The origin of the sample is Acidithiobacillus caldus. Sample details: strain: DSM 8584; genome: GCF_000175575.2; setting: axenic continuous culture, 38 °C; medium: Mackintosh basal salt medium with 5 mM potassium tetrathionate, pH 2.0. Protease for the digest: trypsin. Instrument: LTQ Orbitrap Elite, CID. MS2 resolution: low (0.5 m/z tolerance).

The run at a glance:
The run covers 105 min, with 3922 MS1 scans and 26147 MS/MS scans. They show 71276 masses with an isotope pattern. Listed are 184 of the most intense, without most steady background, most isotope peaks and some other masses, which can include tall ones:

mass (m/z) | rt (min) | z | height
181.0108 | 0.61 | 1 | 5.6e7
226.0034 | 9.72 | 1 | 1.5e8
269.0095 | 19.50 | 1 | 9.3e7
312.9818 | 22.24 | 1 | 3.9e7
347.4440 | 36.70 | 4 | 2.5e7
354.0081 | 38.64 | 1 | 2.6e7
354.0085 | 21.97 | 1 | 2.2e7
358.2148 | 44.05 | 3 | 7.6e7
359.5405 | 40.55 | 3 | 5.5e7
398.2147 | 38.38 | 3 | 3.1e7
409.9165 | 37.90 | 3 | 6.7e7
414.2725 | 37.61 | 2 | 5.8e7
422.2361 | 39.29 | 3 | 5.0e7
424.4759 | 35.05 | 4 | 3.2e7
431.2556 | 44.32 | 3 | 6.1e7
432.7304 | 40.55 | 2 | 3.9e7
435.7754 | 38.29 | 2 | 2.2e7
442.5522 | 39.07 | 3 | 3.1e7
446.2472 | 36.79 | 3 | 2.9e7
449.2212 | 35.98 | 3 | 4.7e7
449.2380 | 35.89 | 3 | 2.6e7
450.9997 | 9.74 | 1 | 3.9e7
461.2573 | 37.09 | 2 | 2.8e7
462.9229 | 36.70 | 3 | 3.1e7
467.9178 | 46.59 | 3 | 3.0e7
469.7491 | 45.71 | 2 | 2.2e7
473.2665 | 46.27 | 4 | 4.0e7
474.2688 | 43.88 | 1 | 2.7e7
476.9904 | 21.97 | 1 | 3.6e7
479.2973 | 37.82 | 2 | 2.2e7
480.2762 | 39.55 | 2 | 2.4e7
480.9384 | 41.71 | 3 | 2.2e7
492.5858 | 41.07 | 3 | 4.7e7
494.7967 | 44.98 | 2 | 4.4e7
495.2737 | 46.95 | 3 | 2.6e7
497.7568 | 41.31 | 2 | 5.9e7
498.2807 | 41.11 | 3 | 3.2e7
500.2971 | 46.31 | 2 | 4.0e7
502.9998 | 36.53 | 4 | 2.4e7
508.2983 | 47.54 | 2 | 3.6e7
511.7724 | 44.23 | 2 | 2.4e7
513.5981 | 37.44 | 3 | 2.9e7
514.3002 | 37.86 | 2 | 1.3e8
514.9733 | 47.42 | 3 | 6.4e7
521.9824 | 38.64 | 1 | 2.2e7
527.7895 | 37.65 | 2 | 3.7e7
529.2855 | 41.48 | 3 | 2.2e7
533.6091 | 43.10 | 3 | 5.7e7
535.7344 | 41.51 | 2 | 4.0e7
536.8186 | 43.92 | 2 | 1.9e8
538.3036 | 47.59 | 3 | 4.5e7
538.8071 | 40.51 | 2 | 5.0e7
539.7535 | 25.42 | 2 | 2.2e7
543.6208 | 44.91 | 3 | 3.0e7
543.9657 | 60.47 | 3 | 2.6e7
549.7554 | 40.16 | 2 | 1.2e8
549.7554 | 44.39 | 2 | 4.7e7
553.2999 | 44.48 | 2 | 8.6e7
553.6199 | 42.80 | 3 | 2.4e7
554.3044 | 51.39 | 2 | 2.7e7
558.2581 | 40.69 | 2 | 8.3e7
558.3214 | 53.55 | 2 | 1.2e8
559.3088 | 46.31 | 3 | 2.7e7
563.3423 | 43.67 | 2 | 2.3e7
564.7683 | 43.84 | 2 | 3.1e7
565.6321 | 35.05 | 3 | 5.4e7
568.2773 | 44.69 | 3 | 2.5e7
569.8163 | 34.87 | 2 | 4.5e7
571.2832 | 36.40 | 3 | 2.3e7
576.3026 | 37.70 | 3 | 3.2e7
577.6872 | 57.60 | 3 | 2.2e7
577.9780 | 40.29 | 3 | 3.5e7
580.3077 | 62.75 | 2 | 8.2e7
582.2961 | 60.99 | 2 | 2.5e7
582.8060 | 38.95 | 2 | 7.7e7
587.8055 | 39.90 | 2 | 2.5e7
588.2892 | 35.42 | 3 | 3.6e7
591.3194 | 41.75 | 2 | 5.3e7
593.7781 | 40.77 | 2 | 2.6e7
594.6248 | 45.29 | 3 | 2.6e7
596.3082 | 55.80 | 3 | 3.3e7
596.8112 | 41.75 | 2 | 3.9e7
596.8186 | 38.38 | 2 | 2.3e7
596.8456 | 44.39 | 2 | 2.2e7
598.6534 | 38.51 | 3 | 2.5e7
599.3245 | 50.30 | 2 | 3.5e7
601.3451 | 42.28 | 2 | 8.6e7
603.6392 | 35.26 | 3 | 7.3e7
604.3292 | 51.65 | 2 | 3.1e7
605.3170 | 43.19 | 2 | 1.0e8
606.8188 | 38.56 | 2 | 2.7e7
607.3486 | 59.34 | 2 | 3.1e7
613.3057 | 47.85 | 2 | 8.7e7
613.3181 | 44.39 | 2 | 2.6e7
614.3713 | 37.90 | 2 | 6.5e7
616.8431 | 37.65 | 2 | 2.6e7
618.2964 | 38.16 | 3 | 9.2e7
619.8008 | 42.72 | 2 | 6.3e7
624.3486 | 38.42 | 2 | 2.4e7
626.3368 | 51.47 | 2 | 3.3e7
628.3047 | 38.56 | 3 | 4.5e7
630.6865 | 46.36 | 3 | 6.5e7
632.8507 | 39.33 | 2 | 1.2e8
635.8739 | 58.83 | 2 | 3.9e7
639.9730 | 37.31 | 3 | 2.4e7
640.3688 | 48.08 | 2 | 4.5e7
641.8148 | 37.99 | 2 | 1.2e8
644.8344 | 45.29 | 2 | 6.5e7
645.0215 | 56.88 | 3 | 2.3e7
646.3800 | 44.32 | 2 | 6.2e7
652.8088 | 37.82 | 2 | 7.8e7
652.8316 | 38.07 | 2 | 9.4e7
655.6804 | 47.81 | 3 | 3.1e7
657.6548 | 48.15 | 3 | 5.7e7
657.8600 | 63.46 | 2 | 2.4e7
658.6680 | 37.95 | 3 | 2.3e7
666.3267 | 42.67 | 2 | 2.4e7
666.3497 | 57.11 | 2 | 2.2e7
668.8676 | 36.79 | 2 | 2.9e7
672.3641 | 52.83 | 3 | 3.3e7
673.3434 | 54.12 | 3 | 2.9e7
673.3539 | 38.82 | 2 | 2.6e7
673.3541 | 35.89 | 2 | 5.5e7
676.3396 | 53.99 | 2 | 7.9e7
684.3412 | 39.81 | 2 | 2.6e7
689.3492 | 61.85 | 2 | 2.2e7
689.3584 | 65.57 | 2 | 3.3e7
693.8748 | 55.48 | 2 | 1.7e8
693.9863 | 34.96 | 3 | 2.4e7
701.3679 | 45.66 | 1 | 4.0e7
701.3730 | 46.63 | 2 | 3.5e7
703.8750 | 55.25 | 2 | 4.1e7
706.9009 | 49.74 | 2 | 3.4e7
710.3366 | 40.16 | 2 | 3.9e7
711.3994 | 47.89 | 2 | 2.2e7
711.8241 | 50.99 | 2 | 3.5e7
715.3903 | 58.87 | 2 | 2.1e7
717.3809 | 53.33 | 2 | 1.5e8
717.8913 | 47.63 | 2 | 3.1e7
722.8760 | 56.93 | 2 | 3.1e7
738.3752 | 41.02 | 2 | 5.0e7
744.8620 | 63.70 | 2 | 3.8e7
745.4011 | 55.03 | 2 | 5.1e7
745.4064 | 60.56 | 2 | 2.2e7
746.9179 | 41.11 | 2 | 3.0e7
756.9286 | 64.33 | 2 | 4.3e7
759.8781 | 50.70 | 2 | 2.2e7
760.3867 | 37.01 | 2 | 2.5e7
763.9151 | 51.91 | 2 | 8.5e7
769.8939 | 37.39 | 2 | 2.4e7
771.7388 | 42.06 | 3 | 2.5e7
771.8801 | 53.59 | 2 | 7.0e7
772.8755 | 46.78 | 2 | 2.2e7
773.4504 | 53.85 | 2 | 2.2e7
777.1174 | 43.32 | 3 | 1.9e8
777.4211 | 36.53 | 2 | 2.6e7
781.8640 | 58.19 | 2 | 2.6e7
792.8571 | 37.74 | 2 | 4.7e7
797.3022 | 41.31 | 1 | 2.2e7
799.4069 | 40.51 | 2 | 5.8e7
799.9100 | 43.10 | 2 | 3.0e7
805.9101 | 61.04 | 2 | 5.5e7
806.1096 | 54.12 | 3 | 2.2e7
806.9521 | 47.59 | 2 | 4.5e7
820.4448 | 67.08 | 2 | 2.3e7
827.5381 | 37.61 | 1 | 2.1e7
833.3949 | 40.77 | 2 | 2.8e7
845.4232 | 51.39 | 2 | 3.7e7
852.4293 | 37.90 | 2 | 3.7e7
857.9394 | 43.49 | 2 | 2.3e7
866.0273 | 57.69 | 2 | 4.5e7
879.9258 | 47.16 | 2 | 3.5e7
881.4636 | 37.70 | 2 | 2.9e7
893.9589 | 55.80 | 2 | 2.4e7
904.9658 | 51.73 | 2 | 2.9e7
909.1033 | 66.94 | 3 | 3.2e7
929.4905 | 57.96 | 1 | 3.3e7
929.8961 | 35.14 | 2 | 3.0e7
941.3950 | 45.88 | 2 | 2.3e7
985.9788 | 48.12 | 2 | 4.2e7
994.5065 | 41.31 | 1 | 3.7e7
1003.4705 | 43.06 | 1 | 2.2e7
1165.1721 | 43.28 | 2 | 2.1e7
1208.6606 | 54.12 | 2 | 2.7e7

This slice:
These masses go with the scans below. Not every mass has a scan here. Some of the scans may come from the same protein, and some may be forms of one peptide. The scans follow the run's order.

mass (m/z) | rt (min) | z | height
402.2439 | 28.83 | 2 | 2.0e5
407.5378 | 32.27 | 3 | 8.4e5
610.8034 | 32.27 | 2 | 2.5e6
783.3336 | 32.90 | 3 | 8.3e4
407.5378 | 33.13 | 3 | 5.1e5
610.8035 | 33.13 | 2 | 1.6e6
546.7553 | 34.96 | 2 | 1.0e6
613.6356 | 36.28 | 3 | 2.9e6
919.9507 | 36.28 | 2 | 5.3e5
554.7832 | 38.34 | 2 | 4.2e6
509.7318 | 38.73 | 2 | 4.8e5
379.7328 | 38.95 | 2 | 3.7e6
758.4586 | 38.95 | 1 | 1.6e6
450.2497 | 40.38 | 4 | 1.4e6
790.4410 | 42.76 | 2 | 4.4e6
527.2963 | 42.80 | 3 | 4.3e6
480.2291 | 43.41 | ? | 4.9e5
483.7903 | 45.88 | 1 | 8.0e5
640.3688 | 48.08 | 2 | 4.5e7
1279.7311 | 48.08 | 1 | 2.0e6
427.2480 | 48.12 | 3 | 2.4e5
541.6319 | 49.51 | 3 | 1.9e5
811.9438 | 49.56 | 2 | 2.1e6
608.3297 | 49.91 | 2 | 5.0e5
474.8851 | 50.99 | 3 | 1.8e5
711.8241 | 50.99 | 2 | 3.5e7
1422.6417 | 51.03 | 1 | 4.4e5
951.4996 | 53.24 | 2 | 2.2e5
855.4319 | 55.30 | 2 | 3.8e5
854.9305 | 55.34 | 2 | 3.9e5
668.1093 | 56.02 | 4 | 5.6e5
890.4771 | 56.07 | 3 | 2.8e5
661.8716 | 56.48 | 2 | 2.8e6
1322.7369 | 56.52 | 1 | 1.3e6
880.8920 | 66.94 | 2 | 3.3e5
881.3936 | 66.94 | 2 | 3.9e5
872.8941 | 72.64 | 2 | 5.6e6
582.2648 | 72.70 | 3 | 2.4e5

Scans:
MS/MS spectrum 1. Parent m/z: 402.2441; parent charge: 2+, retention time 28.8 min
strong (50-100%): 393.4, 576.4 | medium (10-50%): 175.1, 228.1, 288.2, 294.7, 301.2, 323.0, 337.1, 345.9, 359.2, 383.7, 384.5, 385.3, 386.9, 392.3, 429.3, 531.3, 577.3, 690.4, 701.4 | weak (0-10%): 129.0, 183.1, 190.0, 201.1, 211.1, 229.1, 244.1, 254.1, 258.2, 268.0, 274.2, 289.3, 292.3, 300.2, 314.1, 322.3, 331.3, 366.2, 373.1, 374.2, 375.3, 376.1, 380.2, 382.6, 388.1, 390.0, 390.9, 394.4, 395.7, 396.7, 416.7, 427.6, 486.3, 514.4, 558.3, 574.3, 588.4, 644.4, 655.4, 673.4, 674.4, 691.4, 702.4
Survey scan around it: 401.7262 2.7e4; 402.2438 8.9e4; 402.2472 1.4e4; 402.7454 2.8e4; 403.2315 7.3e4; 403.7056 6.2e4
Marked peaks: b2-NH3 (211.1) | b2 (228.1) | y2 (244.1) | y3 (301.2) | y6++ (345.9) | b3 (375.3) | precursor-H2O++ (393.4) | y4 (429.3) | b4-NH3 (486.3) | y5-H2O (558.3) | y5 (576.4) | y5 isotope (577.3) | y6-NH3 (673.4) | y6-NH3 isotope (674.4) | y6 (690.4) | y6 isotope (691.4)
Proposed peptide: LNFKGPK
Match confidence: 80%
Not ruled out: another sequence or form [20%]
Source protein: Uncharacterized protein (BAE27_09435, A0A1E7YLQ5), if the peptide is right

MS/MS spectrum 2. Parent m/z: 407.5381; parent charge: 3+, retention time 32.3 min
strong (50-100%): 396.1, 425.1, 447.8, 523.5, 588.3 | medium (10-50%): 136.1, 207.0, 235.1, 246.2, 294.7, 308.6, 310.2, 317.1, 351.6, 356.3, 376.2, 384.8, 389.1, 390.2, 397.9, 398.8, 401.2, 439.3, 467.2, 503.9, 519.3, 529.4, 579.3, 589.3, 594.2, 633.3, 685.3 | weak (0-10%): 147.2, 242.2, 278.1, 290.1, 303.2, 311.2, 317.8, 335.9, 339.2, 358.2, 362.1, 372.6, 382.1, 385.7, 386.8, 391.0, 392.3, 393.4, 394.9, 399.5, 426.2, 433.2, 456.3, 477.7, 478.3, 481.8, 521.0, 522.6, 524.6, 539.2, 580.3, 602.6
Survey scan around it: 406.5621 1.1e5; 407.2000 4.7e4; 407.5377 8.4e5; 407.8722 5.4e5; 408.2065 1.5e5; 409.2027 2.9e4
Marked peaks: Y immonium (136.1) | y1 (147.2) | b2 (242.2) | y4++ (294.7) | y2 (310.2) | b5++ (317.1) | b3-NH3 (339.2) | y5++ (351.6) | b3 (356.3) | b6++ (398.8) | y3 (425.1) | y3 isotope (426.2) | y6++ (433.2) | b7++ (456.3) | b4 (519.3) | y4 (588.3) | y4 isotope (589.3) | b5 (633.3) | y5-NH3 (685.3)
Proposed peptide: KLNYNYDYK
Match confidence: 99%
Not ruled out: none close
Source protein: Uncharacterized protein (BAE27_09435, A0A1E7YLQ5)

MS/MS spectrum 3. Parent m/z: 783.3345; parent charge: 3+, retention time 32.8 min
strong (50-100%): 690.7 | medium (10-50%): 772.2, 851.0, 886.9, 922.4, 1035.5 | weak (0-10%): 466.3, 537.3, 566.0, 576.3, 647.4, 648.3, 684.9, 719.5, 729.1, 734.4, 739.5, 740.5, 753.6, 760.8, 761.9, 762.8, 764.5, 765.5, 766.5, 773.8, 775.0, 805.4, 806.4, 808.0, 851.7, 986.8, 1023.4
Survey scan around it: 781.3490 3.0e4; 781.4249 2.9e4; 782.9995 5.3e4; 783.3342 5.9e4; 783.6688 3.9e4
Marked peaks: no ion series assigned
Proposed peptide: not identified

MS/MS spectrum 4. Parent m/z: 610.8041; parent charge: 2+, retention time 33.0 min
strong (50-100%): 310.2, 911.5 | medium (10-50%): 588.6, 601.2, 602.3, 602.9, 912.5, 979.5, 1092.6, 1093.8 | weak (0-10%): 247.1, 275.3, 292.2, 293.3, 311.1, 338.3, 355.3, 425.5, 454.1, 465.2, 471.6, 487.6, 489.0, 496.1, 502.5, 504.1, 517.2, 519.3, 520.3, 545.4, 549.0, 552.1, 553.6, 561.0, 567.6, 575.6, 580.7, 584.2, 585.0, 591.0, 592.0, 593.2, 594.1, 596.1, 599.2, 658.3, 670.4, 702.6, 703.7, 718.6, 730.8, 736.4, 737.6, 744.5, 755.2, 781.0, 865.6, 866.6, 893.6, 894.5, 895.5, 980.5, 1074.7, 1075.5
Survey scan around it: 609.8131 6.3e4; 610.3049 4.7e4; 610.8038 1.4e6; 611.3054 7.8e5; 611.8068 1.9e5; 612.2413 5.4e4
Same neutral mass as scan 2, at another charge. The peaks in common include scan 2's b4, y2 and y4.
Marked peaks: y2 (310.2) | b4-NH3 (502.5) | b4 (519.3) | y4 (588.6) | precursor-H2O++ (602.3) | y5 (702.6) | y5 isotope (703.7) | y6 (865.6) | y6 isotope (866.6) | b7-NH3 (894.5) | b7-NH3 isotope (895.5) | b7 (911.5) | b7 isotope (912.5) | y7 (979.5) | y7 isotope (980.5) | b8 (1074.7) | y8 (1092.6) | y8 isotope (1093.8)
Proposed peptide: KLNYNYDYK
Match confidence: 99%
Not ruled out: none close
Source protein: Uncharacterized protein (BAE27_09435, A0A1E7YLQ5)

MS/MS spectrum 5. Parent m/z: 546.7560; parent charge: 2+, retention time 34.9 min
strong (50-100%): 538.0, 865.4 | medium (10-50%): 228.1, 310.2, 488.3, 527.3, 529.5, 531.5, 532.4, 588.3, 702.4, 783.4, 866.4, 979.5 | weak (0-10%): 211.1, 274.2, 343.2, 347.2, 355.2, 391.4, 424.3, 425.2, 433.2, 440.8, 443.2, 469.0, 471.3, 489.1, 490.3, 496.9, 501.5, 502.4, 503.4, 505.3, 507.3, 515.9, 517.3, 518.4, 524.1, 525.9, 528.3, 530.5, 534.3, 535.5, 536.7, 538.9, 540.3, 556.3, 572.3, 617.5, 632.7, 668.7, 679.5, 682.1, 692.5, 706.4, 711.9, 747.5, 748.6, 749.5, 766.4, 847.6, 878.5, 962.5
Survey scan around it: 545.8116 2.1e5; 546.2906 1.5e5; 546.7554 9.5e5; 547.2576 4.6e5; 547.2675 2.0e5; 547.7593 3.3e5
Compared with scan 2, the neutral mass is about 128.10 Da lighter. Shared peaks include scan 2's y2, y3, y4 and y6++. Shifted by that mass: scan 2's b3 to 228.1 (b2 here), b4 to 391.4 (b3 here), b5 to 505.3 (b4 here).
Marked peaks: b2 (228.1) | y2 (310.2) | b3 (391.4) | y3 (425.2) | y6++ (433.2) | b4-NH3 (488.3) | y7++ (490.3) | b4 (505.3) | precursor-H2O++ (538.0) | y4 (588.3) | y5 (702.4) | b6-NH3 (766.4) | b6 (783.4) | y6 (865.4) | y6 isotope (866.4) | y7-NH3 (962.5) | y7 (979.5)
Proposed peptide: LNYNYDYK
Match confidence: 99%
Not ruled out: none close
Source protein: Uncharacterized protein (BAE27_09435, A0A1E7YLQ5)

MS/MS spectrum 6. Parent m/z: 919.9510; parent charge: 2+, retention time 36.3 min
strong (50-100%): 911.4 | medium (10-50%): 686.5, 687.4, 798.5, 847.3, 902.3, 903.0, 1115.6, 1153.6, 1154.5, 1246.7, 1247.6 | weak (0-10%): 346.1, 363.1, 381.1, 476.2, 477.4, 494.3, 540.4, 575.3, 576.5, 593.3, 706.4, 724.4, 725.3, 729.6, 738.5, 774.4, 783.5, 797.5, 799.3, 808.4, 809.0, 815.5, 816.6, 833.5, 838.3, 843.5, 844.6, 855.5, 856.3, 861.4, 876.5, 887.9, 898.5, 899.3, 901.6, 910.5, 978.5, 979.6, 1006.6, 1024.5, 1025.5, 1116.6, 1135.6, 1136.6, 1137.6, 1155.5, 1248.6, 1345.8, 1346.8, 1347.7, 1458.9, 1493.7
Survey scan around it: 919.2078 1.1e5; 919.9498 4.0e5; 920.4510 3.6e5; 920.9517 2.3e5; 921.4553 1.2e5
Marked peaks: y3 (346.1) | b3-H2O (363.1) | b3 (381.1) | b4-H2O (476.2) | b4-NH3 (477.4) | b4 (494.3) | b5-H2O (575.3) | b5 (593.3) | y7 (686.5) | y7 isotope (687.4) | b6-H2O (706.4) | b6 (724.4) | b6 isotope (725.3) | y8-H2O (797.5) | y8-NH3 or y14++ (798.5) | y8 (815.5) | y8 isotope (816.6) | a7 (833.5) | b7-H2O (843.5) | y15++ (855.5) | b7 (861.4) | precursor-H2O++ (911.4) | y9 (978.5) | y9 isotope (979.6) | b8-H2O (1006.6) | b8 (1024.5) | b8 isotope (1025.5) | y10 (1115.6) | y10 isotope (1116.6) | b9-H2O (1135.6) | b9-NH3 (1136.6) | b9-NH3 isotope (1137.6) | b9 (1153.6) | b9 isotope (1154.5) | y11 (1246.7) | y11 isotope (1247.6) | y12 (1345.8) | y12 isotope (1346.8) | y13 (1458.9) | b13 (1493.7)
Proposed peptide: ENHLVMHYEPGSVAQK
Match confidence: 99%
Not ruled out: none close
Source protein: DUF3579 domain-containing protein (BAE27_07950, A0A1E7YMC7)

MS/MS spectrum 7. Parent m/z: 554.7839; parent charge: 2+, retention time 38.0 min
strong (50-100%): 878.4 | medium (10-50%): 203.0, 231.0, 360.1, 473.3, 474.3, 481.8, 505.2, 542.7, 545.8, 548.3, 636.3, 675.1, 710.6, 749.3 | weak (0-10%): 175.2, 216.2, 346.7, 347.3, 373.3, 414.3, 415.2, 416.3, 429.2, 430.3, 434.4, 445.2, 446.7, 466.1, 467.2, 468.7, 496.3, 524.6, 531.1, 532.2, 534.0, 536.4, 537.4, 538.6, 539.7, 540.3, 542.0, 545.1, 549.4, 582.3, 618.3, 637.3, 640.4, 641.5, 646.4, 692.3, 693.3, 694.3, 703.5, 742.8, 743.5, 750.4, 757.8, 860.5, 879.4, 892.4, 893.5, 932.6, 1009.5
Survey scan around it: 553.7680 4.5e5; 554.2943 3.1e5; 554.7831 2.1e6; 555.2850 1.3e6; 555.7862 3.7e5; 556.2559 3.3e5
Marked peaks: a2 (203.0) | b2 (231.0) | b3 (360.1) | a4 (445.2) | b4 (473.3) | y9++ (505.2) | precursor-H2O++ (545.8) | y6-H2O (618.3) | y6 (636.3) | y6 isotope (637.3) | y7 (749.3) | y7 isotope (750.4) | y8 (878.4) | y8 isotope (879.4) | y9 (1009.5)
Proposed peptide: VMEISDSSLK
Match confidence: 99%
Not ruled out: none close
Source protein: Uncharacterized protein (BAE27_09435, A0A1E7YLQ5)

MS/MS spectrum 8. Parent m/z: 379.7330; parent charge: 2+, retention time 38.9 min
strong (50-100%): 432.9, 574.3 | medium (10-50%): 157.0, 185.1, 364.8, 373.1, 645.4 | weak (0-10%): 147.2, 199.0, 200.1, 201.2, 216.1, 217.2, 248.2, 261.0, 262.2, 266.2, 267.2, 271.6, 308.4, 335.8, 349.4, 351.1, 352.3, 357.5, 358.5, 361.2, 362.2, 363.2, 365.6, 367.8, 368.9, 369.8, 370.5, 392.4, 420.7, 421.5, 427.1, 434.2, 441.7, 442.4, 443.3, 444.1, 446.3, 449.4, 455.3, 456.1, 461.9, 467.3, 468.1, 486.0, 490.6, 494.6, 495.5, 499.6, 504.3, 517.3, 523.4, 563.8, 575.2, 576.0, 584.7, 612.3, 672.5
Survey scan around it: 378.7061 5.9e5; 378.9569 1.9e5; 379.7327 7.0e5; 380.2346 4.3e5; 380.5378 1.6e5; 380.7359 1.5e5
Marked peaks: a2 (157.0) | b2 (185.1) | precursor-H2O++ (370.5) | y5 (574.3) | y5 isotope (575.2) | y6 (645.4)
Proposed peptide: LAGAWIK
Match confidence: 90%
Not ruled out: none close
Source protein: Uncharacterized protein (BAE27_09435, A0A1E7YLQ5)

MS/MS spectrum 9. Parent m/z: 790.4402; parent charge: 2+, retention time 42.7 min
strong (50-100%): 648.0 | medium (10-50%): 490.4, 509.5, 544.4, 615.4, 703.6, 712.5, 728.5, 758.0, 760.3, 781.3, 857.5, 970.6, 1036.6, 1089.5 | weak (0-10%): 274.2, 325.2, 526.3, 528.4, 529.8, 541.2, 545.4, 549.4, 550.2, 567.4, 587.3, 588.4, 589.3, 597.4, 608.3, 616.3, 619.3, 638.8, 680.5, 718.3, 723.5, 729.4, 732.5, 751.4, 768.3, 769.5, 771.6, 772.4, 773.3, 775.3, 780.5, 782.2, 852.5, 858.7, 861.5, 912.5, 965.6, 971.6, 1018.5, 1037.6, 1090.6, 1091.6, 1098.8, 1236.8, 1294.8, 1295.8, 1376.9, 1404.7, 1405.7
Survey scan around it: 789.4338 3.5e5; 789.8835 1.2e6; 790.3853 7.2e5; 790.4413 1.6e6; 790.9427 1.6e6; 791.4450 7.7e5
Marked peaks: y5-H2O (526.3) | y5 (544.4) | y5 isotope (545.4) | y6-H2O (597.4) | y6 (615.4) | y6 isotope (616.3) | y12++ (648.0) | y13-H2O++ (703.6) | y13++ (712.5) | b7 (723.5) | y7 (728.5) | y7 isotope (729.4) | precursor-H2O++ (781.3) | b8 (852.5) | y8 (857.5) | y8 isotope (858.7) | b9 (965.6) | y9 (970.6) | y9 isotope (971.6) | b10-H2O (1018.5) | b10 (1036.6) | b10 isotope (1037.6) | y10 (1098.8) | y12 (1294.8) | y12 isotope (1295.8) | b13 (1376.9)
Proposed peptide: GVEPVQLEIAPKDGK
Match confidence: 99%
Not ruled out: none close
Source protein: Uncharacterized protein (BAE27_09435, A0A1E7YLQ5)

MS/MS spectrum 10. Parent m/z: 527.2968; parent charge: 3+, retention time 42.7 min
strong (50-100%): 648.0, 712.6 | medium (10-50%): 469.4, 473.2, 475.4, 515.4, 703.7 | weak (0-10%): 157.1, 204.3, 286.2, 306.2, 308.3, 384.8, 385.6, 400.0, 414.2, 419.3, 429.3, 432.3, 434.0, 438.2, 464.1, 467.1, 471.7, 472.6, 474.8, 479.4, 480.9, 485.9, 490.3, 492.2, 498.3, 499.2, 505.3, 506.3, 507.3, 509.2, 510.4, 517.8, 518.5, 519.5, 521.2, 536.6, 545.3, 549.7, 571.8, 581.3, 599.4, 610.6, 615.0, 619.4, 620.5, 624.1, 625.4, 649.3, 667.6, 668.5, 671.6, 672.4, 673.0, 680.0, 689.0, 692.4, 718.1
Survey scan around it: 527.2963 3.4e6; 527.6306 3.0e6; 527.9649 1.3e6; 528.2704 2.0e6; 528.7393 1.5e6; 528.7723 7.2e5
Marked peaks: b2 (157.1) | b3 (286.2) | y13-H2O+++ (469.4) | y13+++ (475.4) | y9++ (485.9) | y12++ (648.0) | b13++ (689.0) | y13-H2O++ or y13-NH3++ (703.7) | y13++ (712.6)
Proposed peptide: GVEPVQLEIAPKDGK
Match confidence: 99%
Not ruled out: none close
Source protein: Uncharacterized protein (BAE27_09435, A0A1E7YLQ5)

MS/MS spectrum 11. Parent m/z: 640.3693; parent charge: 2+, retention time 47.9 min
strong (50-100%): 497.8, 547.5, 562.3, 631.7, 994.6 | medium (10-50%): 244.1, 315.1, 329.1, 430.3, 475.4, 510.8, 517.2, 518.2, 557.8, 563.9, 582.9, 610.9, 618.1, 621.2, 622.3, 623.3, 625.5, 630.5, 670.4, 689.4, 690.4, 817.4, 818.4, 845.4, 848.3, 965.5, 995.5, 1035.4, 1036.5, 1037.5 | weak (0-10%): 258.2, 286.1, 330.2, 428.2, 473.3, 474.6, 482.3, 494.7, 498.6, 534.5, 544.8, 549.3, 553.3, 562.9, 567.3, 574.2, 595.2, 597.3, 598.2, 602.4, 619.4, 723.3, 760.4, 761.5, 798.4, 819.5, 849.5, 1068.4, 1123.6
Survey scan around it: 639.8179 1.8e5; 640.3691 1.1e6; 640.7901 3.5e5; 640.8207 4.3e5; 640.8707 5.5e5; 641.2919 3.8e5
Relative to scan 9, the neutral mass is about 300.14 Da lighter. Recurring here: scan 9's b7, b9 and b10. Shifted by that mass: that scan's y5 to 244.1 (y2 here), y6 to 315.1 (y3 here), y7 to 428.2 (y4 here), y9 to 670.4 (y6 here), y10 to 798.4 (y7 here).
Marked peaks: y2 (244.1) | a3 (258.2) | b3 (286.1) | y3 (315.1) | y4 (428.2) | b5 (482.3) | y9++ (497.8) | y10++ (562.3) | precursor-H2O++ (631.7) | y6 (670.4) | b7 (723.3) | y7 (798.4) | b9 (965.5) | y9 (994.6) | y9 isotope (995.5) | b10 (1036.5) | b10 isotope (1037.5) | y10 (1123.6)
Proposed peptide: GVEPVQLEIAPK
Match confidence: 99%
Not ruled out: none close
Source protein: Uncharacterized protein (BAE27_09435, A0A1E7YLQ5)

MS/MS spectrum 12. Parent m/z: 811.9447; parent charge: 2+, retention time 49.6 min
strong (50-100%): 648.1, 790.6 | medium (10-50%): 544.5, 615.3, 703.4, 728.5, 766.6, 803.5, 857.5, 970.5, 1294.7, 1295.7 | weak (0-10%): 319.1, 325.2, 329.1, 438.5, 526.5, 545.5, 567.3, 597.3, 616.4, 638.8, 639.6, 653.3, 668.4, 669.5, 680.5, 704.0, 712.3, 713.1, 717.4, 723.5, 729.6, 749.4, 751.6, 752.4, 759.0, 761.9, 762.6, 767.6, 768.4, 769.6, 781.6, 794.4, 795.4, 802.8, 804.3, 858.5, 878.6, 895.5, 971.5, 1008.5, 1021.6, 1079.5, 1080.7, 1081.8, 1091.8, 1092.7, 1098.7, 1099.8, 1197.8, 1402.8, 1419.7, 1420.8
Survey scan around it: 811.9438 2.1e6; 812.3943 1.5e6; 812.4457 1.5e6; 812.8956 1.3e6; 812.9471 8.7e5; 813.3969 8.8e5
Compared with scan 10, the neutral mass is about 43.01 Da heavier. Shared peaks include scan 10's y12++ and y13++. Moved by the same mass: that scan's b3 to 329.1.
Marked peaks: y3 (319.1) | b3 (329.1) | y5 (544.5) | y5 isotope (545.5) | y6-H2O (597.3) | y6 (615.3) | y6 isotope (616.4) | y12++ (648.1) | b6 (653.3) | y13-H2O++ (703.4) | y13++ (712.3) | y7 (728.5) | y7 isotope (729.6) | b7-NH3 (749.4) | y14++ (761.9) | b7 (766.6) | b7 isotope (767.6) | y8 (857.5) | y8 isotope (858.5) | b8 (895.5) | y9 (970.5) | y9 isotope (971.5) | b9 (1008.5) | b10 (1079.5) | y10 (1098.7) | y10 isotope (1099.8) | y11 (1197.8) | y12 (1294.7) | y12 isotope (1295.7) | b13-NH3 (1402.8) | b13 (1419.7) | b13 isotope (1420.8)
Proposed peptide: (carb)-GVEPVQLEIAPKDGK
Match confidence: 85%
Not ruled out: another sequence or form [15%]
Source protein: Uncharacterized protein (BAE27_09435, A0A1E7YLQ5)

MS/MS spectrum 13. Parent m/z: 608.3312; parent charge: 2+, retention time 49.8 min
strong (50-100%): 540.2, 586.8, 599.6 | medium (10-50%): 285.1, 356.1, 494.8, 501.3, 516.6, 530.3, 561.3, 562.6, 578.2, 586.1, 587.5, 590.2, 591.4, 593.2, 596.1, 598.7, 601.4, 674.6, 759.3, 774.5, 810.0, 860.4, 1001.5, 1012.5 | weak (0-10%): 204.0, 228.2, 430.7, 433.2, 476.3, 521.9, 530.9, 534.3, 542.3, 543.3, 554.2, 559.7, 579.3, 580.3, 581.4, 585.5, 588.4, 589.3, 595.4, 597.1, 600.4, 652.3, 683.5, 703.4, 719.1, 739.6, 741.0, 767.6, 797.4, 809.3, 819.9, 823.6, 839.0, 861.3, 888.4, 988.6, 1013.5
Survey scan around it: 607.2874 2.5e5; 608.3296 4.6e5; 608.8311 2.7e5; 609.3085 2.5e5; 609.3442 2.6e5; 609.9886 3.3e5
Marked peaks: y2 (204.0) | b2 (228.2) | b3 (285.1) | b4 (356.1) | y7++ (430.7) | y4 (433.2) | y9++ (494.8) | y10++ (530.3) | b5 (542.3) | y5 (561.3) | precursor-H2O++ (599.6) | y7 (860.4) | y7 isotope (861.3) | y9 (988.6) | b9 (1012.5) | b9 isotope (1013.5)
Proposed peptide: (carb)-LAGAWIKNDGK
Match confidence: 85%
Not ruled out: another sequence or form [15%]
Source protein: Uncharacterized protein (BAE27_09435, A0A1E7YLQ5)

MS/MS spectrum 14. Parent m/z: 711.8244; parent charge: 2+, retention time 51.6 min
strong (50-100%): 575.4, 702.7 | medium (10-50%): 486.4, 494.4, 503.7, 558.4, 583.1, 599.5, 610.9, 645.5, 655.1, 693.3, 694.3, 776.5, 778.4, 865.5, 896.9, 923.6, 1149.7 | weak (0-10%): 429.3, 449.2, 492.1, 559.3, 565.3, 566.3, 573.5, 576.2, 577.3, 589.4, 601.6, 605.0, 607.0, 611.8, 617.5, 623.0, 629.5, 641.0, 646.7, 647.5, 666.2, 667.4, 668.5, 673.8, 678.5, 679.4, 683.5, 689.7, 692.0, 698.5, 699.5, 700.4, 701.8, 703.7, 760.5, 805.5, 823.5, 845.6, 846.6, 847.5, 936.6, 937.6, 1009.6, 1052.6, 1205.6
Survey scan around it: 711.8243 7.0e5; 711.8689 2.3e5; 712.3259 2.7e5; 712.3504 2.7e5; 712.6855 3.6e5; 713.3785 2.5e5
Marked peaks: y5 (558.4) | y5 isotope (559.3) | y10++ (575.4) | y11++ (610.9) | b6-H2O (629.5) | y6 (645.5) | y6 isotope (646.7) | b6 (647.5) | y12++ (668.5) | precursor-H2O++ (702.7) | b7-H2O (760.5) | y7 (776.5) | b7 (778.4) | b8 (865.5) | y8 (923.6) | y9 (1052.6) | y10 (1149.7) | b11 (1205.6)
Proposed peptide: SDAPEFMSPGWAK
Match confidence: 99%
Not ruled out: none close
Source protein: Uncharacterized protein (BAE27_09435, A0A1E7YLQ5)

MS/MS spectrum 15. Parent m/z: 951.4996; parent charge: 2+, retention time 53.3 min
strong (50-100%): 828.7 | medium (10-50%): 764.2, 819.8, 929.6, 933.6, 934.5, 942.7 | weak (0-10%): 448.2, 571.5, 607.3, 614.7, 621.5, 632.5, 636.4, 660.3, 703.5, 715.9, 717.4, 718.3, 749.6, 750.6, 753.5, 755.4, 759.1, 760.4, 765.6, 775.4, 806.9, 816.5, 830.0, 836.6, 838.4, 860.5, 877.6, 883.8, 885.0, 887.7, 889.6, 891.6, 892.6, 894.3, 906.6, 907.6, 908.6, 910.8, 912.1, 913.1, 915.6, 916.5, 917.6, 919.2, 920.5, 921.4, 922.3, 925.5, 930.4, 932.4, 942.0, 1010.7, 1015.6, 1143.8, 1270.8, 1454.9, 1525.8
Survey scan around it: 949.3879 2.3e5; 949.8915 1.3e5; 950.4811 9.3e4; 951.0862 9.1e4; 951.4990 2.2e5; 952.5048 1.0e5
Marked peaks: y6 (632.5) | y7 (703.5) | y15++ (764.2) | y8 (816.5) | y16-H2O++ (819.8) | y16++ (828.7) | y9 (887.7) | precursor-H2O++ (942.7) | y11 (1143.8) | b12 (1270.8) | b14 (1454.9)
Proposed peptide: MDEGGLRQQALAAIATTR
Match confidence: 99%
Not ruled out: none close
Source protein: Isoleucine--tRNA ligase (ileS, A0A1E7YJA8)

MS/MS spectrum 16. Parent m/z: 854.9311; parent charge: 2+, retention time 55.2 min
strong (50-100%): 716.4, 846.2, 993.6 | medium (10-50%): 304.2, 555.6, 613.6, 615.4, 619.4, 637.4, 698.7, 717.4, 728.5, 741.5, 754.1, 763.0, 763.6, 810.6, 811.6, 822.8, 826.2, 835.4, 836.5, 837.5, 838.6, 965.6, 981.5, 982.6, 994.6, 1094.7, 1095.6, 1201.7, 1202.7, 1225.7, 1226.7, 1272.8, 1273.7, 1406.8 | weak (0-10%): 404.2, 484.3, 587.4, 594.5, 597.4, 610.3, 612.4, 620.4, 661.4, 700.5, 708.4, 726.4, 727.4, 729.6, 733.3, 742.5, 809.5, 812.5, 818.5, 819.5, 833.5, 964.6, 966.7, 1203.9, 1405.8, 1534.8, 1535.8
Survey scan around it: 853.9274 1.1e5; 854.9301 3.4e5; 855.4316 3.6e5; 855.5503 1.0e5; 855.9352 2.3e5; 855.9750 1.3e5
Marked peaks: y2 (304.2) | b5 (484.3) | a6 (587.4) | b6-H2O (597.4) | y9++ (613.6) | b6 (615.4) | y4 (619.4) | y11++ (698.7) | a7 (700.5) | y5 (716.4) | y5 isotope (717.4) | b7 (728.5) | b7 isotope (729.6) | y12-H2O++ (754.1) | y12++ (763.0) | y13-H2O++ (810.6) | y13++ (819.5) | y6-H2O (835.4) | precursor-H2O++ (846.2) | a9 (965.6) | y7 (981.5) | y7 isotope (982.6) | b9 (993.6) | b9 isotope (994.6) | y8 (1094.7) | y8 isotope (1095.6) | y9 (1225.7) | y9 isotope (1226.7) | b12 (1405.8) | b12 isotope (1406.8) | b13 (1534.8)
Proposed peptide: ALEGLMLQHPWEER
Match confidence: 99%
Not ruled out: none close
Source protein: Isoleucine--tRNA ligase (ileS, A0A1E7YJA8)

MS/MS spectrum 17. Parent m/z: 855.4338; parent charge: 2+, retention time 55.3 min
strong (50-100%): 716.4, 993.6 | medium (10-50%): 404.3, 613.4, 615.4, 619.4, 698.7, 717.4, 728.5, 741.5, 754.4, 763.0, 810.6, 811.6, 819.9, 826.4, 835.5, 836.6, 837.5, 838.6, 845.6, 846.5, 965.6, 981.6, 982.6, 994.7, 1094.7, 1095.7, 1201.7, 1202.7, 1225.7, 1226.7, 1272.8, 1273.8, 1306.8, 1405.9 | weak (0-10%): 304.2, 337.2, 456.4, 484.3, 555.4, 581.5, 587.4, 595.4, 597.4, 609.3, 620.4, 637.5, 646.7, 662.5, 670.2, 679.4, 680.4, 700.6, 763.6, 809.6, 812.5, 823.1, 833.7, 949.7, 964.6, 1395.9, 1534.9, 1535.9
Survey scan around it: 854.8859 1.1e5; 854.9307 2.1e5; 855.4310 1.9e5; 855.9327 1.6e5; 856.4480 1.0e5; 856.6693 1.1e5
Marked peaks: y2 (304.2) | a5 (456.4) | b5 (484.3) | a6 (587.4) | b6-H2O (597.4) | y9++ (613.4) | b6 (615.4) | y4 (619.4) | y10++ (670.2) | y11++ (698.7) | a7 (700.6) | y5 (716.4) | y5 isotope (717.4) | b7 (728.5) | y12++ (763.0) | y6-H2O (835.5) | y7-NH3 (964.6) | a9 (965.6) | y7 (981.6) | y7 isotope (982.6) | b9 (993.6) | b9 isotope (994.7) | y8 (1094.7) | y8 isotope (1095.7) | y9 (1225.7) | y9 isotope (1226.7) | y11 (1395.9) | b12 (1405.9) | b13 (1534.9) | b13 isotope (1535.9)
Proposed peptide: ALEGLMLQHPWEER as its M+1 isotope
Match confidence: 99%
Not ruled out: none close
Source protein: Isoleucine--tRNA ligase (ileS, A0A1E7YJA8)

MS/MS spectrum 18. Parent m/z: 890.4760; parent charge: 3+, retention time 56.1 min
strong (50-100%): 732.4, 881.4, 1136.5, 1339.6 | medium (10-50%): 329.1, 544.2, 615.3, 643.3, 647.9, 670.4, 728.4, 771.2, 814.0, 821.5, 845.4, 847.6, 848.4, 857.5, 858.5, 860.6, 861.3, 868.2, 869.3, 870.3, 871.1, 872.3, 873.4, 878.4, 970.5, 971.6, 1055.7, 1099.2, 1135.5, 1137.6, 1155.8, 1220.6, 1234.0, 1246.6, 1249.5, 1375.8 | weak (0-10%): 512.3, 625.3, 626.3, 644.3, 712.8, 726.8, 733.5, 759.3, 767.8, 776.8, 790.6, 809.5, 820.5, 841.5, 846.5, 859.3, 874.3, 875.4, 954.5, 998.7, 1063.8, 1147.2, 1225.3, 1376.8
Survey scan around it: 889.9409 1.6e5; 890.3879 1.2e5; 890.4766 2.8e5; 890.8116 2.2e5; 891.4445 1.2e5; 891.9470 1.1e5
Against scan 10, the neutral mass is about 1089.54 Da heavier. The peaks in common include scan 10's y12++ and y13++. Shifted by that mass, divided by the ion's charge: scan 10's b2 to 1246.6 (b12 here), b3 to 1375.8 (b13 here), b13++ to 1234.0 (b23++ here).
Marked peaks: y5 (544.2) | y6 (615.3) | y12++ (647.9) | y13++ (712.8) | y7 (728.4) | y15++ (790.6) | y23+++ (814.0) | b16-H2O++ (841.5) | y8 (857.5) | y8 isotope (858.5) | y18++ (954.5) | y9 (970.5) | y20++ (1055.7) | b20++ (1063.8) | y21++ (1099.2) | y22++ (1155.8) | y23++ (1220.6) | b23++ (1234.0) | b12 (1246.6) | b13 (1375.8) | b13 isotope (1376.8)
Proposed peptide: VMEISDSSLKGVEPVQLEIAPKDGK
Match confidence: 99%
Not ruled out: none close
Source protein: Uncharacterized protein (BAE27_09435, A0A1E7YLQ5)

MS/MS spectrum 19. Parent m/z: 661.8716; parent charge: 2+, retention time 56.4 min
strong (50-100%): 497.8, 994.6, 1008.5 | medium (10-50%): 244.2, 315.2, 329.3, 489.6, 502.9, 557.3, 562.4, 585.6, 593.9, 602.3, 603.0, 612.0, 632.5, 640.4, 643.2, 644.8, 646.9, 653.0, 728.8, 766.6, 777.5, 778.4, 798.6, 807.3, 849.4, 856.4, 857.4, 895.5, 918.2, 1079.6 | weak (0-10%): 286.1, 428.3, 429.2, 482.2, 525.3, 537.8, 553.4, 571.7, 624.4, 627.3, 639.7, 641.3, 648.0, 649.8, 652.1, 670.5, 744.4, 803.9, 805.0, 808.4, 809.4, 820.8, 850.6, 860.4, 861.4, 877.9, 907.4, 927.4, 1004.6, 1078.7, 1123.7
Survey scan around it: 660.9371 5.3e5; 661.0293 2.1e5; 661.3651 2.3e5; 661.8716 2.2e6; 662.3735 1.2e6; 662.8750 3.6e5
Compared with scan 11, this peptide measures about 43.00 Da heavier. Shared peaks include that scan's y2, y3, y4, y6, y9, y9++, y10 and y10++. Moved by the same mass: that scan's b3 to 329.3, b5 to 525.3, b7 to 766.6, b9 to 1008.5, b10 to 1079.6.
Marked peaks: y2 (244.2) | y3 (315.2) | b3 (329.3) | y4 (428.3) | y9++ (497.8) | b5 (525.3) | y5 (557.3) | y10++ (562.4) | y11-H2O++ (603.0) | y11++ (612.0) | precursor-H2O++ (653.0) | y6 (670.5) | b7 (766.6) | b8 (895.5) | y9 (994.6) | b9 (1008.5) | b10 (1079.6) | y10 (1123.7)
Proposed peptide: (carb)-GVEPVQLEIAPK
Match confidence: 90%
Not ruled out: none close
Source protein: Uncharacterized protein (BAE27_09435, A0A1E7YLQ5)

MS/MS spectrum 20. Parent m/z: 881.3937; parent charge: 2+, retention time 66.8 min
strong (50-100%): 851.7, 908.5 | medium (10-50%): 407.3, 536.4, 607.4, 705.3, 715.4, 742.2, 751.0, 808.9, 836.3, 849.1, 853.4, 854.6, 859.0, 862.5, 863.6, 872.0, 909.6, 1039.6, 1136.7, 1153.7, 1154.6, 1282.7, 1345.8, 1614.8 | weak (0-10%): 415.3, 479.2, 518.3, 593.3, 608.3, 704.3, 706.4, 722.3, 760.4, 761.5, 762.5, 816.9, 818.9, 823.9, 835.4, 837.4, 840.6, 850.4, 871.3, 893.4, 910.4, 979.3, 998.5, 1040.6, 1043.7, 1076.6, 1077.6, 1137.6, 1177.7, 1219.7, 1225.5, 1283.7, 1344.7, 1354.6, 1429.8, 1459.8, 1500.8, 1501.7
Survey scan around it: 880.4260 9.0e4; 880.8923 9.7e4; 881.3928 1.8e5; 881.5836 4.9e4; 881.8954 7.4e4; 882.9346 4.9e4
Marked peaks: y3 (407.3) | b4 (479.2) | y4-H2O (518.3) | y4 (536.4) | y5 (607.4) | b5 (608.3) | b6-H2O (704.3) | b6-NH3 (705.3) | b6-NH3 isotope (706.4) | y12++ (715.4) | b6 (722.3) | y13++ (751.0) | b7-H2O (835.4) | b7-NH3 (836.3) | b7-NH3 isotope (837.4) | y7 (851.7) | b7 (853.4) | precursor-H2O++ (872.0) | b8-NH3 (893.4) | y8 (908.5) | y8 isotope (909.6) | b8 (910.4) | y9 (1039.6) | y9 isotope (1040.6) | y10-NH3 (1136.7) | y10 (1153.7) | b11 (1225.5) | y11 (1282.7) | y11 isotope (1283.7) | b12 (1354.6) | y12 (1429.8) | y13 (1500.8) | b14 (1614.8)
Proposed peptide: MEAM(ox)ENMGPFAEFLK as its M+1 isotope
Match confidence: 99%
Not ruled out: none close
Source protein: Uncharacterized protein (BAE27_09435, A0A1E7YLQ5)

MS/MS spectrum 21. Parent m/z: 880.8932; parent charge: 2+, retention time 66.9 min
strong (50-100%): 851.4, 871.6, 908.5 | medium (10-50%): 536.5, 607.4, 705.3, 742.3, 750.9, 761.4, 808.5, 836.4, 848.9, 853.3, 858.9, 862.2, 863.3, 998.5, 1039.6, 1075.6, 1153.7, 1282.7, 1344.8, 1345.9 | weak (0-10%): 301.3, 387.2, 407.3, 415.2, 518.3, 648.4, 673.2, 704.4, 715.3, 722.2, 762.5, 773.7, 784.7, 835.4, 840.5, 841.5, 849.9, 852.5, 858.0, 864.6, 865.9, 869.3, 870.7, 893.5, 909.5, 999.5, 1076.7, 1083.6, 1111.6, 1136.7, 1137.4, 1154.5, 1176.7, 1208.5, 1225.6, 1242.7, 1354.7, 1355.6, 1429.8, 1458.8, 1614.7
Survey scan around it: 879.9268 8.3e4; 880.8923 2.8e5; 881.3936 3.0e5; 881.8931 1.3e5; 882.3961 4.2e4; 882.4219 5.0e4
Marked peaks: y3 (407.3) | y4-H2O (518.3) | y4 (536.5) | y5 (607.4) | b6-H2O (704.4) | b6-NH3 (705.3) | y12++ (715.3) | b6 (722.2) | y13++ (750.9) | b7-H2O (835.4) | b7-NH3 (836.4) | y7 (851.4) | y7 isotope (852.5) | b7 (853.3) | precursor-H2O++ (871.6) | y8 (908.5) | y8 isotope (909.5) | y9 (1039.6) | y10 (1153.7) | b10 (1154.5) | b11-NH3 (1208.5) | b11 (1225.6) | y11 (1282.7) | b12 (1354.7) | b12 isotope (1355.6) | y12 (1429.8) | b14 (1614.7)
Proposed peptide: MEAM(ox)ENMGPFAEFLK
Match confidence: 99%
Not ruled out: none close
Source protein: Uncharacterized protein (BAE27_09435, A0A1E7YLQ5)

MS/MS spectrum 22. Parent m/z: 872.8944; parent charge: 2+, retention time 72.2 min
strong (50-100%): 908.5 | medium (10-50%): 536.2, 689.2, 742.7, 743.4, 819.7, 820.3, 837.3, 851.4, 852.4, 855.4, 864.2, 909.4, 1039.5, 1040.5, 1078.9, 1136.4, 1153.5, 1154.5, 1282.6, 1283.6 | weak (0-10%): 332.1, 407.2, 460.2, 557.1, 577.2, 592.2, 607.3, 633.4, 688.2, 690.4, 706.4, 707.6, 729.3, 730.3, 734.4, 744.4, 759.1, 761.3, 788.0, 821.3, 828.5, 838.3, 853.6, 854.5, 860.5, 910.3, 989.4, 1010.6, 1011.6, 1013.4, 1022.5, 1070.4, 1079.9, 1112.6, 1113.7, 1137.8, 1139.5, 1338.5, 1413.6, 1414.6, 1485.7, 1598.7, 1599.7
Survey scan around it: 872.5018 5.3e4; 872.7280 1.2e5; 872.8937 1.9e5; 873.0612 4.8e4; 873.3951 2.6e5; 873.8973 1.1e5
Compared with scan 21, the neutral mass is about 16.00 Da lighter. Recurring here: scan 21's y3, y4, y5, y7, y8, y9, y10 and y11. Shifted by that mass, divided by the ion's charge: that scan's b7 to 837.3, b12 to 1338.5, b14 to 1598.7, y12 to 1413.6, y13++ to 742.7.
Marked peaks: b3 (332.1) | y3 (407.2) | y4 (536.2) | y10++ (577.2) | b5 (592.2) | y5 (607.3) | b6-H2O (688.2) | b6-NH3 (689.2) | b6-NH3 isotope (690.4) | y13++ (742.7) | b7-NH3 (820.3) | b7-NH3 isotope (821.3) | b7 (837.3) | b7 isotope (838.3) | y7 (851.4) | y7 isotope (852.4) | y8 (908.5) | y8 isotope (909.4) | y9-NH3 (1022.5) | y9 (1039.5) | y9 isotope (1040.5) | y10-NH3 (1136.4) | y10 (1153.5) | y10 isotope (1154.5) | y11 (1282.6) | y11 isotope (1283.6) | b12 (1338.5) | y12 (1413.6) | y12 isotope (1414.6) | b13 (1485.7) | b14 (1598.7) | b14 isotope (1599.7)
Proposed peptide: MEAMENMGPFAEFLK
Match confidence: 99%
Not ruled out: none close
Source protein: Uncharacterized protein (BAE27_09435, A0A1E7YLQ5)

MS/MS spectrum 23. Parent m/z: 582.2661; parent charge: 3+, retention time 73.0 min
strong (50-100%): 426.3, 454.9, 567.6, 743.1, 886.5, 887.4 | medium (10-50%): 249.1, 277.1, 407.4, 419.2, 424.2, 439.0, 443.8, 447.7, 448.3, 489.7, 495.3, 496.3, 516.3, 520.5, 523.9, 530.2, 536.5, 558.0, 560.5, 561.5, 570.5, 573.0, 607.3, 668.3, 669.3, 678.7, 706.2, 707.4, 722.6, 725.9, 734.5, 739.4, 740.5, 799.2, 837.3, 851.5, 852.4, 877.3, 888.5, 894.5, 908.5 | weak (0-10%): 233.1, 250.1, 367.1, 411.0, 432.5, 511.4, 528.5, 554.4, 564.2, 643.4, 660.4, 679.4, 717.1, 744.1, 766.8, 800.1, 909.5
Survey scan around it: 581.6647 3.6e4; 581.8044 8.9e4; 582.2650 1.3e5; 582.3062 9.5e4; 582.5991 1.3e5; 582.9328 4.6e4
The same neutral mass as scan 22, at another charge. The peaks in common include scan 22's b7, y3, y5, y7, y8 and y13++.
Marked peaks: a2 (233.1) | y3 (407.4) | b7++ (419.2) | y7++ (426.3) | b8++ (447.7) | y8++ (454.9) | y9-H2O++ (511.4) | y9++ (520.5) | y5 (607.3) | b6 (706.2) | y13++ (743.1) | b7 (837.3) | y7 (851.5) | y7 isotope (852.4) | b8 (894.5) | y8 (908.5) | y8 isotope (909.5)
Proposed peptide: MEAMENMGPFAEFLK
Match confidence: 99%
Not ruled out: none close
Source protein: Uncharacterized protein (BAE27_09435, A0A1E7YLQ5)

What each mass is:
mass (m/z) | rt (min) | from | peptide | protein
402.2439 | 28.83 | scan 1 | LNFKGPK (uncertain) | Uncharacterized protein (A0A1E7YLQ5), if the peptide is right
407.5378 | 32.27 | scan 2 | KLNYNYDYK | Uncharacterized protein (A0A1E7YLQ5)
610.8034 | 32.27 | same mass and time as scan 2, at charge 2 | KLNYNYDYK | Uncharacterized protein (A0A1E7YLQ5)
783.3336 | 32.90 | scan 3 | no label | -
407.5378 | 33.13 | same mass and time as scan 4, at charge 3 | KLNYNYDYK | Uncharacterized protein (A0A1E7YLQ5)
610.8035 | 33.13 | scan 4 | KLNYNYDYK | Uncharacterized protein (A0A1E7YLQ5)
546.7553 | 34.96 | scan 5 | LNYNYDYK | Uncharacterized protein (A0A1E7YLQ5)
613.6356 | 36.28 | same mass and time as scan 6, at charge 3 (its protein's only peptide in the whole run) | ENHLVMHYEPGSVAQK | DUF3579 domain-containing protein (A0A1E7YMC7) (rests on one peptide)
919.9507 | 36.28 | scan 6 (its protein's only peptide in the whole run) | ENHLVMHYEPGSVAQK | DUF3579 domain-containing protein (A0A1E7YMC7) (rests on one peptide)
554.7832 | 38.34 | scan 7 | VMEISDSSLK | Uncharacterized protein (A0A1E7YLQ5)
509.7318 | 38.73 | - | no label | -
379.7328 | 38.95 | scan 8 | LAGAWIK | Uncharacterized protein (A0A1E7YLQ5)
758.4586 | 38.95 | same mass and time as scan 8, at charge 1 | LAGAWIK | Uncharacterized protein (A0A1E7YLQ5)
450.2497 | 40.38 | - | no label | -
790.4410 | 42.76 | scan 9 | GVEPVQLEIAPKDGK | Uncharacterized protein (A0A1E7YLQ5)
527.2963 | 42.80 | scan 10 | GVEPVQLEIAPKDGK | Uncharacterized protein (A0A1E7YLQ5)
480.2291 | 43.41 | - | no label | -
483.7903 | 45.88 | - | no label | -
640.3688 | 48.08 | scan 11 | GVEPVQLEIAPK | Uncharacterized protein (A0A1E7YLQ5)
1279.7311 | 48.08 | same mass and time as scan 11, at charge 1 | GVEPVQLEIAPK | Uncharacterized protein (A0A1E7YLQ5)
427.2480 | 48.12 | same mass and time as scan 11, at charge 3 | GVEPVQLEIAPK | Uncharacterized protein (A0A1E7YLQ5)
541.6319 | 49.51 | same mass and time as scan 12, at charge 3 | (carb)-GVEPVQLEIAPKDGK | Uncharacterized protein (A0A1E7YLQ5)
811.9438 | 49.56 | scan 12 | (carb)-GVEPVQLEIAPKDGK | Uncharacterized protein (A0A1E7YLQ5)
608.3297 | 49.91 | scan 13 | (carb)-LAGAWIKNDGK | Uncharacterized protein (A0A1E7YLQ5)
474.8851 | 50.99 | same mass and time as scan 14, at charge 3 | SDAPEFMSPGWAK | Uncharacterized protein (A0A1E7YLQ5)
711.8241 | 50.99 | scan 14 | SDAPEFMSPGWAK | Uncharacterized protein (A0A1E7YLQ5)
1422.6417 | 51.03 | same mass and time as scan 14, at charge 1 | SDAPEFMSPGWAK | Uncharacterized protein (A0A1E7YLQ5)
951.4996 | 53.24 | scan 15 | MDEGGLRQQALAAIATTR | ileS
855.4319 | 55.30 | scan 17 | ALEGLMLQHPWEER as its M+1 isotope | ileS
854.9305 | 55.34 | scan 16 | ALEGLMLQHPWEER | ileS
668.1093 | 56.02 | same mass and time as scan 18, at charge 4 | VMEISDSSLKGVEPVQLEIAPKDGK | Uncharacterized protein (A0A1E7YLQ5)
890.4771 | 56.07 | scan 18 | VMEISDSSLKGVEPVQLEIAPKDGK | Uncharacterized protein (A0A1E7YLQ5)
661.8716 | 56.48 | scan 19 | (carb)-GVEPVQLEIAPK | Uncharacterized protein (A0A1E7YLQ5)
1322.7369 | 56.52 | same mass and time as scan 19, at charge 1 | (carb)-GVEPVQLEIAPK | Uncharacterized protein (A0A1E7YLQ5)
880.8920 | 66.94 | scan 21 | MEAM(ox)ENMGPFAEFLK | Uncharacterized protein (A0A1E7YLQ5)
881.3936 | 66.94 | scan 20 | MEAM(ox)ENMGPFAEFLK as its M+1 isotope | Uncharacterized protein (A0A1E7YLQ5)
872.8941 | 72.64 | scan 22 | MEAMENMGPFAEFLK | Uncharacterized protein (A0A1E7YLQ5)
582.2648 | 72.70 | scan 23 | MEAMENMGPFAEFLK | Uncharacterized protein (A0A1E7YLQ5)

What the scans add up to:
- Scans 2, 4, 5, 7, 8, 9, 10, 11, 12, 13, 14, 18, 19, 20, 21, 22 and 23: 10 peptides of Uncharacterized protein (BAE27_09435, A0A1E7YLQ5). These scans cover residues 24-36, 52-62, 67-91, 104-112 and 142-156 of its 169 residues. Scan 1 may belong here too.
- Scans 15, 16 and 17: 2 peptides of Isoleucine--tRNA ligase (ileS, A0A1E7YJA8). These scans cover residues 298-311 and 423-440 of its 937 residues.